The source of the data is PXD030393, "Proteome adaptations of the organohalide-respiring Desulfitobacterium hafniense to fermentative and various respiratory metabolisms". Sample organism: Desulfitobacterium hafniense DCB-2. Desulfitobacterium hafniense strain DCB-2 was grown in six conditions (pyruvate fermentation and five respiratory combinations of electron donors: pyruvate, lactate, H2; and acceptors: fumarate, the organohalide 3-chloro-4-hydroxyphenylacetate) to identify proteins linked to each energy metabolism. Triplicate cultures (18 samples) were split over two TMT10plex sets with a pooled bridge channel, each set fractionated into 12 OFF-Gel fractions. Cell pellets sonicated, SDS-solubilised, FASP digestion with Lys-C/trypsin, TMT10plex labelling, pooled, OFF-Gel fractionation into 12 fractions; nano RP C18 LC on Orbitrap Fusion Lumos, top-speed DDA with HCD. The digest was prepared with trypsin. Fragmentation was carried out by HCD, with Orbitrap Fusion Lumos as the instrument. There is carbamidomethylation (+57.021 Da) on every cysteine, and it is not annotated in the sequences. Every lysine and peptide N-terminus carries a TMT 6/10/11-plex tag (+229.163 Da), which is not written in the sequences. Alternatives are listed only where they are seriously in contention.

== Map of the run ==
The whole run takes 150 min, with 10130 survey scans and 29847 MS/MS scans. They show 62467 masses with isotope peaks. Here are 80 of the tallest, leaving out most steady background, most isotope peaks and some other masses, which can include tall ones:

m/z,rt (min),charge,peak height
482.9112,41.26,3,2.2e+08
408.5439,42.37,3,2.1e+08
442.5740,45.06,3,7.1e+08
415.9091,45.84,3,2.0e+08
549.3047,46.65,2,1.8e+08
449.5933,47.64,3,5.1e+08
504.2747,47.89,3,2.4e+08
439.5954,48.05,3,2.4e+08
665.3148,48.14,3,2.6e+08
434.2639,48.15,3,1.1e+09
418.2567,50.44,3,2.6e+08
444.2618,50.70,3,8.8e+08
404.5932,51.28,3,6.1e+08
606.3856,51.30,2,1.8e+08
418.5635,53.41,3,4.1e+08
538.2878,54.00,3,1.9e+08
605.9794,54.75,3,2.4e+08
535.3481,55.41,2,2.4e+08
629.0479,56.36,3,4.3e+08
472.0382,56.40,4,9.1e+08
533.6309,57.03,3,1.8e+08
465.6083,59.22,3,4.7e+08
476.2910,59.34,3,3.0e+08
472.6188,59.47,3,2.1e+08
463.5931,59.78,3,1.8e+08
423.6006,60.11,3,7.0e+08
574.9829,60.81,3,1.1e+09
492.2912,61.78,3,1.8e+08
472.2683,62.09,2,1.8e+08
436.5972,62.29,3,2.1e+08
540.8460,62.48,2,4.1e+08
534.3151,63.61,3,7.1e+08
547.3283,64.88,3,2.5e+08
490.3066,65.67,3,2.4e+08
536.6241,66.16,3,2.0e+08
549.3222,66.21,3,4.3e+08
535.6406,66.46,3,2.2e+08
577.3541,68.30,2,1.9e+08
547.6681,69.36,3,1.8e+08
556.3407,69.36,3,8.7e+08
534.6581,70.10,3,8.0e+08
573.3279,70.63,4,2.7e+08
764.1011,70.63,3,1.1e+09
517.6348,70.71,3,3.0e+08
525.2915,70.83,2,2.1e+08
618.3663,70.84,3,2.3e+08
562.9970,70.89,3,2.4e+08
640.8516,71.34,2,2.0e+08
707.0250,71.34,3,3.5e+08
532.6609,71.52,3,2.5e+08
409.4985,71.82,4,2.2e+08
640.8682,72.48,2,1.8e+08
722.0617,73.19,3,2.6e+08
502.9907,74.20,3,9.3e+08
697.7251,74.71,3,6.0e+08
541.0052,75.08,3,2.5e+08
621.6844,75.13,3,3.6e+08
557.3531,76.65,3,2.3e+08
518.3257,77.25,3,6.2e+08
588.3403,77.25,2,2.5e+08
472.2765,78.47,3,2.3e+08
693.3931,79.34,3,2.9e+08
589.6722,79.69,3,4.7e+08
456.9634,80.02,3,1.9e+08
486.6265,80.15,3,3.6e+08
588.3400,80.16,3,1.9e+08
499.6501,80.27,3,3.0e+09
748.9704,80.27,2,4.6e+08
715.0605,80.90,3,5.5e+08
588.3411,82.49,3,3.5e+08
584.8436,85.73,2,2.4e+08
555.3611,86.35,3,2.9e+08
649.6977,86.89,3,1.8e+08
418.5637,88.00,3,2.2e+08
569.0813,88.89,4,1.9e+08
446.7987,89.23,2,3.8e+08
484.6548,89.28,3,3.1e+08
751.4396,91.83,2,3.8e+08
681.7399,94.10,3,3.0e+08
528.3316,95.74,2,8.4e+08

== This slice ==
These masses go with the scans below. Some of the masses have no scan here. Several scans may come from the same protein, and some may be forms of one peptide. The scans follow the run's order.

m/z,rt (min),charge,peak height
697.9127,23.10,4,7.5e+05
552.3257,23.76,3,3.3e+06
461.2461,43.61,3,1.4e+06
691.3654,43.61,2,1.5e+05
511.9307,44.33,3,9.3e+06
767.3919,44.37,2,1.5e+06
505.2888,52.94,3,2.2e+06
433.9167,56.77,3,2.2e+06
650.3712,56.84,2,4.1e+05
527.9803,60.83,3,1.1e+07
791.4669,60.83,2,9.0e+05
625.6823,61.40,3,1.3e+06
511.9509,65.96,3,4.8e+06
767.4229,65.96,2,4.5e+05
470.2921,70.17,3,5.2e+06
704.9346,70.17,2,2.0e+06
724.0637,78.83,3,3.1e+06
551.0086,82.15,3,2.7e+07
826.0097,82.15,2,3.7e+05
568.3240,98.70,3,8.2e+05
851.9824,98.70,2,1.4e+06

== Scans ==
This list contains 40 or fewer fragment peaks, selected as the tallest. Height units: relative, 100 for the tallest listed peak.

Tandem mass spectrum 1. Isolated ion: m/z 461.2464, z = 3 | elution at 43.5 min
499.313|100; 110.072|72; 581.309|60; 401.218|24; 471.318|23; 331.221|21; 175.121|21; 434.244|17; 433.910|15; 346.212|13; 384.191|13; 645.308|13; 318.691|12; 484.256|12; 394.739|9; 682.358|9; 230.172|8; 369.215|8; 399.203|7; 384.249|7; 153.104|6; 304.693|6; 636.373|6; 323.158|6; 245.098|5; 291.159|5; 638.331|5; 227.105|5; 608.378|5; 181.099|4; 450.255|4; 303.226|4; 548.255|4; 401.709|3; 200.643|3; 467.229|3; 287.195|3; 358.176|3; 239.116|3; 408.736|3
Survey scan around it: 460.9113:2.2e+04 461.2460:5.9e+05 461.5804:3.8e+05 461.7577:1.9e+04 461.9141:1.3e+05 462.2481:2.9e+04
Best match: TPAHTPM[Oxidation]PER
Probability: 0.99
Ion assignments: 175.121 (y1), 401.218 (y3), 548.255 (y4), 645.308 (y5), 323.158 (y5^2+), 331.221 (b1), 499.313 (b3), 636.373 (b4), 318.691 (b4^2+), 369.215 (b5^2+), 384.191 (y3-17), 484.256 (y4-64), 581.309 (y5-64), 291.159 (y5-64^2+), 682.358 (y6-64), 408.736 (b6-18^2+), 303.226 (a1), 471.318 (a3), 608.378 (a4), 227.105 (int. PE), 239.116 (int. HT), 245.098 (int. PM[Oxidation]), 110.072 (H immonium), 230.172 (cleaved tag)

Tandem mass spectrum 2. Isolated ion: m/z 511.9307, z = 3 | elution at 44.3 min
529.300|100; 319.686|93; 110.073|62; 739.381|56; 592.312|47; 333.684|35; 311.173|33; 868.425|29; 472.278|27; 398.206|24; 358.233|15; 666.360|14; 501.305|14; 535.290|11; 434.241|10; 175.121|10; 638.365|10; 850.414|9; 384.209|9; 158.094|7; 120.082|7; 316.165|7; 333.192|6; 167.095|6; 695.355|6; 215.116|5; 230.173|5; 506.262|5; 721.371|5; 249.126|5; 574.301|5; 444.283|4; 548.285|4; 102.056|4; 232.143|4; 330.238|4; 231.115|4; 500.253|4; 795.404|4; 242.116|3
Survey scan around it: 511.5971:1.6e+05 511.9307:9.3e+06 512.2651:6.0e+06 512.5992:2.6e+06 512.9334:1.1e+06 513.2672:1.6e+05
Best match: QNGHEFGTTTGR
Probability: 0.99
Ion assignments: 175.121 (y1), 232.143 (y2), 333.192 (y3), 434.241 (y4), 535.290 (y5), 592.312 (y6), 739.381 (y7), 868.425 (y8), 358.233 (b1), 472.278 (b2), 529.300 (b3), 666.360 (b4), 333.684 (b4^2+), 795.404 (b5), 398.206 (b5^2+), 500.253 (b7^2+), 158.094 (y1-17), 215.116 (y2-17), 316.165 (y3-17), 574.301 (y6-18), 721.371 (y7-18), 850.414 (y8-18), 330.238 (a1), 444.283 (a2), 501.305 (a3), 638.365 (a4), 102.056 (E immonium), 110.073 (H immonium), 120.082 (F immonium), 230.173 (cleaved tag)

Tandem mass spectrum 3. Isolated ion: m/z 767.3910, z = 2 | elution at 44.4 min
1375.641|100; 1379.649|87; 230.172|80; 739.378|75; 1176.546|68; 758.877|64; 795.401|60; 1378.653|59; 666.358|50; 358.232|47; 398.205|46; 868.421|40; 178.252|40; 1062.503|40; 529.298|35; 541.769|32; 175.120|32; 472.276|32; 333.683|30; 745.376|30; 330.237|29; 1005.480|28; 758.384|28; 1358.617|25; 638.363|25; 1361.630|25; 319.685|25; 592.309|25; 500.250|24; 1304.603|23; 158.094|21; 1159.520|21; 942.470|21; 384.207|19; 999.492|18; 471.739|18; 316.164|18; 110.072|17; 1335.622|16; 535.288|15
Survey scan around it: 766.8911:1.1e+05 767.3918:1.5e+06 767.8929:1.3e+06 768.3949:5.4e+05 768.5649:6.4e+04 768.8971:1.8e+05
Same neutral mass as scan 2, in a different charge state and at about the same time. Shared peaks include that scan's b4, b5, b7^2+, y1, y5, y6, y7 and y8.
Best match: QNGHEFGTTTGR
Probability: 0.99
Ion assignments: 175.120 (y1), 535.288 (y5), 592.309 (y6), 739.378 (y7), 868.421 (y8), 1005.480 (y9), 1062.503 (y10), 1176.546 (y11), 358.232 (b1), 472.276 (b2), 529.298 (b3), 666.358 (b4), 795.401 (b5), 942.470 (b6), 471.739 (b6^2+), 999.492 (b7), 500.250 (b7^2+), 158.094 (y1-17), 316.164 (y3-17), 1159.520 (y11-17), 541.769 (b8-18^2+), 330.237 (a1), 638.363 (a4), 758.384 (p-18^2+), 758.877 (p-17^2+), 110.072 (H immonium), 230.172 (cleaved tag)

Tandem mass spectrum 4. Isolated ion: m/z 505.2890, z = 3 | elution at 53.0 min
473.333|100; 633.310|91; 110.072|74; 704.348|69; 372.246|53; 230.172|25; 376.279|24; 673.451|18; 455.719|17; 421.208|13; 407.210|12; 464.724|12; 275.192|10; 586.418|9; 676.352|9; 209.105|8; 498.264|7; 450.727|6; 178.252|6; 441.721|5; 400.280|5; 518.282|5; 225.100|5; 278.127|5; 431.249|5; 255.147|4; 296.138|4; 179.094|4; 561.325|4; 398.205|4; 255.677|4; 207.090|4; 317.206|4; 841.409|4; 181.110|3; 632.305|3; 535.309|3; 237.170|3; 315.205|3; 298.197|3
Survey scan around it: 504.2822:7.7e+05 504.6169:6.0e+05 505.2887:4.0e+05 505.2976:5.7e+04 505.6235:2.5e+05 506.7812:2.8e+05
Best match: SNSDAHSLPK
Probability: 0.99
Ion assignments: 376.279 (y1), 473.333 (y2), 237.170 (y2^2+), 586.418 (y3), 673.451 (y4), 317.206 (b1), 431.249 (b2), 518.282 (b3), 633.310 (b4), 704.348 (b5), 841.409 (b6), 421.208 (b6^2+), 464.724 (b7^2+), 455.719 (b7-18^2+), 676.352 (a5), 181.110 (int. AH-28), 207.090 (int. HS-18), 209.105 (int. AH), 225.100 (int. HS), 278.127 (int. AHS-18), 296.138 (int. AHS), 110.072 (H immonium), 230.172 (cleaved tag)

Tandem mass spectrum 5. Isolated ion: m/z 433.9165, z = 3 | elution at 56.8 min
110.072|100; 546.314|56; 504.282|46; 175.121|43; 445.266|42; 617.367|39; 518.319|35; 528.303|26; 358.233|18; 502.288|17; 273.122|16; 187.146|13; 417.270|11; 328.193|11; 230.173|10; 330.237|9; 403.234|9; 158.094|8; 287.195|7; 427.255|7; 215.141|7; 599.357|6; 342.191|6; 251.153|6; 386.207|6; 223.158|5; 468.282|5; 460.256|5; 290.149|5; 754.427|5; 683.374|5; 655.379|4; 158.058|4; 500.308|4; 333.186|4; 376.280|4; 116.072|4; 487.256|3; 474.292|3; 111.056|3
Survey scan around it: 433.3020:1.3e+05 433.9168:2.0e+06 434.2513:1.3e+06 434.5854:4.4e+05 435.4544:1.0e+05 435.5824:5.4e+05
Best match: GASTHLTLDR
Probability: 0.99
Ion assignments: 175.121 (y1), 290.149 (y2), 403.234 (y3), 504.282 (y4), 617.367 (y5), 754.427 (y6), 287.195 (b1), 358.233 (b2), 445.266 (b3), 546.314 (b4), 683.374 (b5), 342.191 (b5^2+), 158.094 (y1-17), 273.122 (y2-17), 386.207 (y3-17), 487.256 (y4-17), 599.357 (y5-18), 427.255 (b3-18), 528.303 (b4-18), 333.186 (b5-18^2+), 330.237 (a2), 417.270 (a3), 518.319 (a4), 655.379 (a5), 187.146 (int. LT-28), 215.141 (int. LT), 223.158 (int. HL-28), 251.153 (int. HL), 110.072 (H immonium), 230.173 (cleaved tag)

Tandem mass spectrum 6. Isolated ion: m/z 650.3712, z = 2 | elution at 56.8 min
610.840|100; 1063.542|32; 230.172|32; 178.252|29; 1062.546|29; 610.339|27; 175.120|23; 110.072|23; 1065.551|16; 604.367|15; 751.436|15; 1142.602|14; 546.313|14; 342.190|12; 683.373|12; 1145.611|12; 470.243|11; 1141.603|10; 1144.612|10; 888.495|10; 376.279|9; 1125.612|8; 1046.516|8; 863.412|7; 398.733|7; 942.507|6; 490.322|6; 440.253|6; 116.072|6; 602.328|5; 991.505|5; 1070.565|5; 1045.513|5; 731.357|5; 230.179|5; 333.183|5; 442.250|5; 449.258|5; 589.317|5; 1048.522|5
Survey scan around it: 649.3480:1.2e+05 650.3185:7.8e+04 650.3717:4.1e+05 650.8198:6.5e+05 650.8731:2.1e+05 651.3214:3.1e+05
Same neutral mass as scan 5, in a different charge state and at about the same time. Recurring here: that scan's b4, b5, b5^2+ and y1.
Best match: GASTHLTLDR
Probability: 0.99
Ion assignments: 175.120 (y1), 942.507 (y8), 546.313 (b4), 683.373 (b5), 342.190 (b5^2+), 398.733 (b6^2+), 449.258 (b7^2+), 1125.612 (b9), 333.183 (b5-18^2+), 440.253 (b7-18^2+), 110.072 (H immonium), 230.172 (cleaved tag)

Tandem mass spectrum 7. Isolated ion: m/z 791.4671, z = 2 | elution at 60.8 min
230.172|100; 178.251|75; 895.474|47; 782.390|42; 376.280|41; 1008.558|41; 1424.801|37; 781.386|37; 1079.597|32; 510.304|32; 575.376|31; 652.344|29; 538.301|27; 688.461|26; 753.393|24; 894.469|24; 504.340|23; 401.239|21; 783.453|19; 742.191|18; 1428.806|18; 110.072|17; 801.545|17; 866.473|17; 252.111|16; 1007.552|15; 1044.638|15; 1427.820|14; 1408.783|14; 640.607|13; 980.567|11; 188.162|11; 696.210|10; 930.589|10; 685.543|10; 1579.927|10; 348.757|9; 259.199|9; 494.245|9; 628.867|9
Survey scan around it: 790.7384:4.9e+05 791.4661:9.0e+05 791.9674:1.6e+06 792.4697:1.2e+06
Best match: GNHNELLAQK
Probability: 0.99
Ion assignments: 376.280 (y1), 504.340 (y2), 575.376 (y3), 688.461 (y4), 801.545 (y5), 930.589 (y6), 1044.638 (y7), 401.239 (b2), 538.301 (b3), 652.344 (b4), 781.386 (b5), 894.469 (b6), 1007.552 (b7), 259.199 (a1), 510.304 (a3), 753.393 (a5), 866.473 (a6), 110.072 (H immonium), 230.172 (cleaved tag)

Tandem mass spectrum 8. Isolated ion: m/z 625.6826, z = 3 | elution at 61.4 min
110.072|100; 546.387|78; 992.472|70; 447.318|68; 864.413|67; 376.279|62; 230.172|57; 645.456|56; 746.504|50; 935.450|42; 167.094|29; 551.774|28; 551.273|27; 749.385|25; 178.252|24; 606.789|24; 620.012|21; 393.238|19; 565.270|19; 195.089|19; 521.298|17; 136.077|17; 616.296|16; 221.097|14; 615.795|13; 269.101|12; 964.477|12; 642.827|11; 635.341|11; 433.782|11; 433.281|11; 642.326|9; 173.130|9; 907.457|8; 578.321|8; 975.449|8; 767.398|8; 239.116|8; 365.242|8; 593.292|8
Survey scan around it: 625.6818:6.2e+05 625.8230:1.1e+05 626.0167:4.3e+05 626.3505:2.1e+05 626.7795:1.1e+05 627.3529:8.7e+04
Best match: YQGGNN[Deamidated]AGHTVVAK
Probability: 0.98
Ion assignments: 376.279 (y1), 447.318 (y2), 546.387 (y3), 645.456 (y4), 746.504 (y5), 393.238 (b1), 521.298 (b2), 578.321 (b3), 635.341 (b4), 749.385 (b5), 864.413 (b6), 935.450 (b7), 992.472 (b8), 565.270 (b9^2+), 615.795 (b10^2+), 433.281 (y6-18^2+), 975.449 (b8-17), 606.789 (b10-18^2+), 365.242 (a1), 907.457 (a7), 964.477 (a8), 620.012 (p-17^3+), 167.094 (int. GH-28), 195.089 (int. GH), 239.116 (int. HT), 110.072 (H immonium), 136.077 (Y immonium), 230.172 (cleaved tag), 433.782 (y6-18^2+ isotope), 616.296 (b10^2+ isotope)

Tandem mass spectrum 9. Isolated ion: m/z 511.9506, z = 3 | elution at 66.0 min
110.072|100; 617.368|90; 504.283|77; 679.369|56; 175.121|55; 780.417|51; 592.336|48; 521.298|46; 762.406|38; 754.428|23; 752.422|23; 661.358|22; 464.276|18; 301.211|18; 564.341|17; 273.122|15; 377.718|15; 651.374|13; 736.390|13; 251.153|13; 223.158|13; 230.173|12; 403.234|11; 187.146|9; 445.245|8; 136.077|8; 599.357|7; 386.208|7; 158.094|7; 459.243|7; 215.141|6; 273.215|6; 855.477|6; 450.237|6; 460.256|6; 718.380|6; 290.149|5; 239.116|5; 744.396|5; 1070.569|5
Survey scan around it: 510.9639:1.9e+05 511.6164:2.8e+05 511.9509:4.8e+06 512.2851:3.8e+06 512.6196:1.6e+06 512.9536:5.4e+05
Against scan 6, the neutral mass is about 234.10 Da heavier. Recurring here: that scan's y1. Moved by the same mass, divided by the ion's charge: scan 6's b4 to 780.417 (b6 here), b5^2+ to 459.243 (b7^2+ here).
Best match: AYGASTHLTLDR
Probability: 0.99
Ion assignments: 175.121 (y1), 290.149 (y2), 403.234 (y3), 504.283 (y4), 617.368 (y5), 754.428 (y6), 377.718 (y6^2+), 855.477 (y7), 1070.569 (y10), 301.211 (b1), 464.276 (b2), 521.298 (b3), 592.336 (b4), 679.369 (b5), 780.417 (b6), 459.243 (b7^2+), 158.094 (y1-17), 273.122 (y2-17), 386.208 (y3-17), 599.357 (y5-18), 661.358 (b5-18), 762.406 (b6-18), 450.237 (b7-18^2+), 273.215 (a1), 564.341 (a4), 651.374 (a5), 752.422 (a6), 187.146 (int. LT-28), 215.141 (int. LT), 223.158 (int. HL-28), 239.116 (int. TH), 251.153 (int. HL), 110.072 (H immonium), 136.077 (Y immonium), 230.173 (cleaved tag)

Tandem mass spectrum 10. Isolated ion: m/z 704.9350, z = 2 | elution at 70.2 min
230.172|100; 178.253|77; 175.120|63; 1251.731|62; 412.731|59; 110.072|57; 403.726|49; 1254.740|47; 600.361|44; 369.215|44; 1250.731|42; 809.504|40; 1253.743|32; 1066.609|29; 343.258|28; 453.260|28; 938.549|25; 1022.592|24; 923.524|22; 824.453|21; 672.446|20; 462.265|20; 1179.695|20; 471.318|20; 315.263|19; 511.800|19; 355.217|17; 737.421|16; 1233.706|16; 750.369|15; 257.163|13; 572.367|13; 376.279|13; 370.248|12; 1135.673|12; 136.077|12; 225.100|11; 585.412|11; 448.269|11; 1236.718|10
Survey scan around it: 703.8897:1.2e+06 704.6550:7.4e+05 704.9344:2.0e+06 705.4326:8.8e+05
Best match: LQEHSVVLVR
Probability: 0.99
Ion assignments: 175.120 (y1), 585.412 (y5), 672.446 (y6), 809.504 (y7), 938.549 (y8), 1066.609 (y9), 343.258 (b1), 471.318 (b2), 600.361 (b3), 737.421 (b4), 824.453 (b5), 412.731 (b5^2+), 923.524 (b6), 462.265 (b6^2+), 1022.592 (b7), 511.800 (b7^2+), 1135.673 (b8), 257.163 (y2-17), 370.248 (y3-17), 403.726 (b5-18^2+), 453.260 (b6-18^2+), 315.263 (a1), 572.367 (a3), 225.100 (int. HS), 110.072 (H immonium), 230.172 (cleaved tag)

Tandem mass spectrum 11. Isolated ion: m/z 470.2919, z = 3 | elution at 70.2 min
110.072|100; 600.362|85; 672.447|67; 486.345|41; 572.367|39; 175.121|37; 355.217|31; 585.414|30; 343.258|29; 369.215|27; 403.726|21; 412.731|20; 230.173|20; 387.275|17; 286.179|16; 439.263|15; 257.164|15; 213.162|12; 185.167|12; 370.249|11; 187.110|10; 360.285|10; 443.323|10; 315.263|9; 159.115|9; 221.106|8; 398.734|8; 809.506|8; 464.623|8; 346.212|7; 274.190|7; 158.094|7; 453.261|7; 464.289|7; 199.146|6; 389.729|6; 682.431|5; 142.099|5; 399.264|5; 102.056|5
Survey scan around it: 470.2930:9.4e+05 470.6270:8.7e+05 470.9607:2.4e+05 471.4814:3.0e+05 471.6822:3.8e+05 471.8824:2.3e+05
Same neutral mass as scan 10, at another charge and at about the same time. Recurring here: that scan's b1, b3, b5^2+, y1, y5, y6 and y7.
Best match: LQEHSVVLVR
Probability: 0.99
Ion assignments: 175.121 (y1), 274.190 (y2), 387.275 (y3), 486.345 (y4), 585.414 (y5), 672.447 (y6), 809.506 (y7), 343.258 (b1), 600.362 (b3), 369.215 (b4^2+), 412.731 (b5^2+), 158.094 (y1-17), 257.164 (y2-17), 370.249 (y3-17), 403.726 (b5-18^2+), 453.261 (b6-18^2+), 315.263 (a1), 443.323 (a2), 572.367 (a3), 464.289 (p-18^3+), 159.115 (int. SV-28), 185.167 (int. VL-28), 187.110 (int. SV), 199.146 (int. VV), 213.162 (int. VL), 286.179 (int. SVV), 399.264 (int. SVVL), 102.056 (E immonium), 110.072 (H immonium), 230.173 (cleaved tag), 464.623 (p-18^3+ isotope)

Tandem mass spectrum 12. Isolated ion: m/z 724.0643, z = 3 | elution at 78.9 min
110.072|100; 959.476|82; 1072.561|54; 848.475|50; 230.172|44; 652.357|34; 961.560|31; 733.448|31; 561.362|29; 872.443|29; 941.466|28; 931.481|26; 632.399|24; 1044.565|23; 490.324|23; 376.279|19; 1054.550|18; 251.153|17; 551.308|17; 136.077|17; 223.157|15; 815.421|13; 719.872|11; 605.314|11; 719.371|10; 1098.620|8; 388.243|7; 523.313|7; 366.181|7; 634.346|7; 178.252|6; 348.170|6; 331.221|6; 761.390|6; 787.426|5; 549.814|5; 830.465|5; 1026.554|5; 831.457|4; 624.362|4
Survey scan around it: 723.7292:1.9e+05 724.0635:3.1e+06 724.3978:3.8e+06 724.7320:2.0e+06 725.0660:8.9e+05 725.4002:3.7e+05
Best match: TGYTYGSLHLDTAANK
Probability: 0.99
Ion assignments: 376.279 (y1), 490.324 (y2), 561.362 (y3), 632.399 (y4), 733.448 (y5), 848.475 (y6), 961.560 (y7), 1098.620 (y8), 549.814 (y8^2+), 331.221 (b1), 388.243 (b2), 551.308 (b3), 652.357 (b4), 815.421 (b5), 872.443 (b6), 959.476 (b7), 1072.561 (b8), 605.314 (b9^2+), 719.371 (b11^2+), 830.465 (y6-18), 831.457 (y6-17), 634.346 (b4-18), 941.466 (b7-18), 1054.550 (b8-18), 523.313 (a3), 624.362 (a4), 787.426 (a5), 931.481 (a7), 1044.565 (a8), 223.157 (int. LH-28), 251.153 (int. LH), 366.181 (int. HLD), 110.072 (H immonium), 136.077 (Y immonium), 230.172 (cleaved tag), 719.872 (b11^2+ isotope)

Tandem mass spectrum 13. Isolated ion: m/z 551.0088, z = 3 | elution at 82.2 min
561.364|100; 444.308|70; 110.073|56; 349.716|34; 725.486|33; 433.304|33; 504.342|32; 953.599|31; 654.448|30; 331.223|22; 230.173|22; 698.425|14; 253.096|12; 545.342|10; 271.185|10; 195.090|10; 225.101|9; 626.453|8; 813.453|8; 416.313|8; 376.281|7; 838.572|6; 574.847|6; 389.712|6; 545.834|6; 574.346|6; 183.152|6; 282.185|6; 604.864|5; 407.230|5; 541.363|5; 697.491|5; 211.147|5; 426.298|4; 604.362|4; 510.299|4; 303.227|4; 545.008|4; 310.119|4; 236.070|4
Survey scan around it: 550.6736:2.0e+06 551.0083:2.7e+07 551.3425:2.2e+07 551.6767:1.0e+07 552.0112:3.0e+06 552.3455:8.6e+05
Best match: TLPIALDHGAGK
Probability: 0.99
Ion assignments: 376.281 (y1), 433.304 (y2), 504.342 (y3), 561.364 (y4), 698.425 (y5), 349.716 (y5^2+), 813.453 (y6), 407.230 (y6^2+), 604.362 (y10^2+), 331.223 (b1), 444.308 (b2), 541.363 (b3), 654.448 (b4), 725.486 (b5), 838.572 (b6), 953.599 (b7), 545.834 (b8^2+), 574.346 (b9^2+), 426.298 (b2-18), 303.227 (a1), 416.313 (a2), 626.453 (a4), 697.491 (a5), 545.008 (p-18^3+), 183.152 (int. LP-28), 195.090 (int. HG), 211.147 (int. LP), 225.101 (int. DH-28), 253.096 (int. DH), 282.185 (int. PIA), 310.119 (int. DHG), 510.299 (int. PIALD), 110.073 (H immonium), 230.173 (cleaved tag), 574.847 (b9^2+ isotope), 604.864 (y10^2+ isotope)

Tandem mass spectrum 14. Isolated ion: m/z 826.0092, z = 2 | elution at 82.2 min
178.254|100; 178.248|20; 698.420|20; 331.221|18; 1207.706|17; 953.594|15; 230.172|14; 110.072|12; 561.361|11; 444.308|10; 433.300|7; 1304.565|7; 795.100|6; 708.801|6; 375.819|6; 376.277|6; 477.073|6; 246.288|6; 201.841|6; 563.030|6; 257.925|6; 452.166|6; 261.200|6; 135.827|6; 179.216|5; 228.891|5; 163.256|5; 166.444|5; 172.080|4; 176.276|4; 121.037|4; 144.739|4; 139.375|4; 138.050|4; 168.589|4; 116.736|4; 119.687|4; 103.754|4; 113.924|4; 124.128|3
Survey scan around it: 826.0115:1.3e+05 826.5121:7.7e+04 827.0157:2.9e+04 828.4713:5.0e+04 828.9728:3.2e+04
The same neutral mass as scan 13, at another charge and at about the same time. Recurring here: that scan's b1, b2, b7, y1, y2, y4 and y5.
Best match: TLPIALDHGAGK
Probability: 0.99
Ion assignments: 376.277 (y1), 433.300 (y2), 561.361 (y4), 698.420 (y5), 1207.706 (y10), 331.221 (b1), 444.308 (b2), 953.594 (b7), 110.072 (H immonium), 230.172 (cleaved tag)

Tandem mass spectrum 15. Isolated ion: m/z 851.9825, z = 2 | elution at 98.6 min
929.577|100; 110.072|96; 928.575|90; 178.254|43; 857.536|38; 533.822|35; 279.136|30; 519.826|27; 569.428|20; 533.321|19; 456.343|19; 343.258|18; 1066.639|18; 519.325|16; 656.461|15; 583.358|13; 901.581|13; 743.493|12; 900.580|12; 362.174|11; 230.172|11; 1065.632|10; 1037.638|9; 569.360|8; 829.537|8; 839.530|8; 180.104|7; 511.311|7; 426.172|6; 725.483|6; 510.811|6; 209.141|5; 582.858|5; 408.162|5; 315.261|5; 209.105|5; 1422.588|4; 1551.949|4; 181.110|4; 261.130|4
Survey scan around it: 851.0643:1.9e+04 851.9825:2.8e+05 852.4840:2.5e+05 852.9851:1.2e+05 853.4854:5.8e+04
Best match: LLISSNAHVIM[Oxidation]PY
Probability: 0.99
Ion assignments: 279.136 (y2), 426.172 (y3), 343.258 (b1), 456.343 (b2), 569.428 (b3), 656.461 (b4), 743.493 (b5), 857.536 (b6), 928.575 (b7), 1065.632 (b8), 533.321 (b8^2+), 582.858 (b9^2+), 362.174 (y3-64), 408.162 (y3-18), 725.483 (b5-18), 839.530 (b6-18), 315.261 (a1), 829.537 (a6), 900.580 (a7), 1037.638 (a8), 181.110 (int. AH-28), 209.105 (int. AH), 261.130 (int. IM[Oxidation]), 110.072 (H immonium), 230.172 (cleaved tag), 901.581 (a7 isotope), 929.577 (b7 isotope)

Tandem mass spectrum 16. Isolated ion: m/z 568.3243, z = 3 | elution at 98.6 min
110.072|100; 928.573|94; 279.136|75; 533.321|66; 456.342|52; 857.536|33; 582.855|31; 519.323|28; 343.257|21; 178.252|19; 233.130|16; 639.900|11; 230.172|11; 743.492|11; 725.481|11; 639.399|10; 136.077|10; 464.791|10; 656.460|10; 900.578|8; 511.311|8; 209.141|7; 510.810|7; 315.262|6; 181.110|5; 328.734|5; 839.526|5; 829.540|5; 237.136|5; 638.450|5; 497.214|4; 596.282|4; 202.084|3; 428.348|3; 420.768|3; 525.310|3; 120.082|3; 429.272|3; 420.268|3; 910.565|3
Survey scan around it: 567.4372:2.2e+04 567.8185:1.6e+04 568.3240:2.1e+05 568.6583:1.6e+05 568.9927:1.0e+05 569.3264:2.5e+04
Same neutral mass as scan 15, at another charge and at about the same time. Shared peaks include that scan's b2, b4, b5, b6, b7, b8^2+, b9^2+ and y2.
Best match: LLISSNAHVIM[Oxidation]PY
Probability: 0.99
Ion assignments: 279.136 (y2), 343.257 (b1), 456.342 (b2), 656.460 (b4), 743.492 (b5), 857.536 (b6), 928.573 (b7), 533.321 (b8^2+), 582.855 (b9^2+), 639.399 (b10^2+), 638.450 (b4-18), 725.481 (b5-18), 839.526 (b6-18), 910.565 (b7-18), 315.262 (a1), 428.348 (a2), 829.540 (a6), 900.578 (a7), 202.084 (int. SN), 209.141 (int. HV-28), 237.136 (int. HV), 110.072 (H immonium), 136.077 (Y immonium), 230.172 (cleaved tag), 639.900 (b10^2+ isotope)

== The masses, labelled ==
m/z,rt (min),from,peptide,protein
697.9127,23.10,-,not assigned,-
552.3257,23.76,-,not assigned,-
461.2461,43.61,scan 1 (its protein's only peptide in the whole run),TPAHTPM[Oxidation]PER,ruvC (rests on one peptide)
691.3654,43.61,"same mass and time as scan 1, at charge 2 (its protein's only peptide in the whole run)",TPAHTPM[Oxidation]PER,ruvC (rests on one peptide)
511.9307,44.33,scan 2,QNGHEFGTTTGR,purA
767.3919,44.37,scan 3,QNGHEFGTTTGR,purA
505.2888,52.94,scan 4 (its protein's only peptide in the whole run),SNSDAHSLPK,TIGR00375 family protein (B8FQ20) (rests on one peptide)
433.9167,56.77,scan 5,GASTHLTLDR,Methionine synthase (B8FTB5)
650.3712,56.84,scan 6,GASTHLTLDR,Methionine synthase (B8FTB5)
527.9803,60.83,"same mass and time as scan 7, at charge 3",GNHNELLAQK,ABC transporter related (B8FXF2)
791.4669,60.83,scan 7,GNHNELLAQK,ABC transporter related (B8FXF2)
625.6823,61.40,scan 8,YQGGNN[Deamidated]AGHTVVAK,purA
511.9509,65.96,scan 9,AYGASTHLTLDR,Methionine synthase (B8FTB5)
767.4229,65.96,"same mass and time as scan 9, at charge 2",AYGASTHLTLDR,Methionine synthase (B8FTB5)
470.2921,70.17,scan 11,LQEHSVVLVR,rpsL
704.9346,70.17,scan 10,LQEHSVVLVR,rpsL
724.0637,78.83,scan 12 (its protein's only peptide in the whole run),TGYTYGSLHLDTAANK,Stage 0 sporulation protein A homolog (B8FSL6) (rests on one peptide)
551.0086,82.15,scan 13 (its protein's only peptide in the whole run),TLPIALDHGAGK,Uncharacterized protein (B8G087) (rests on one peptide)
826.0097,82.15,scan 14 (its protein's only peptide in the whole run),TLPIALDHGAGK,Uncharacterized protein (B8G087) (rests on one peptide)
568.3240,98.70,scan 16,LLISSNAHVIM[Oxidation]PY,purA
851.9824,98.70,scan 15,LLISSNAHVIM[Oxidation]PY,purA

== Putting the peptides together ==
- Scans 2, 3, 8, 15 and 16: 3 peptides of Adenylosuccinate synthetase (purA, B8G0I5). These scans cover residues 33-46, 96-108 and 291-302 of its 427 residues.
- Scans 5, 6 and 9: 2 peptides of Methionine synthase (Dhaf_2318, B8FTB5). These scans cover residues 200-211 of its 357 residues.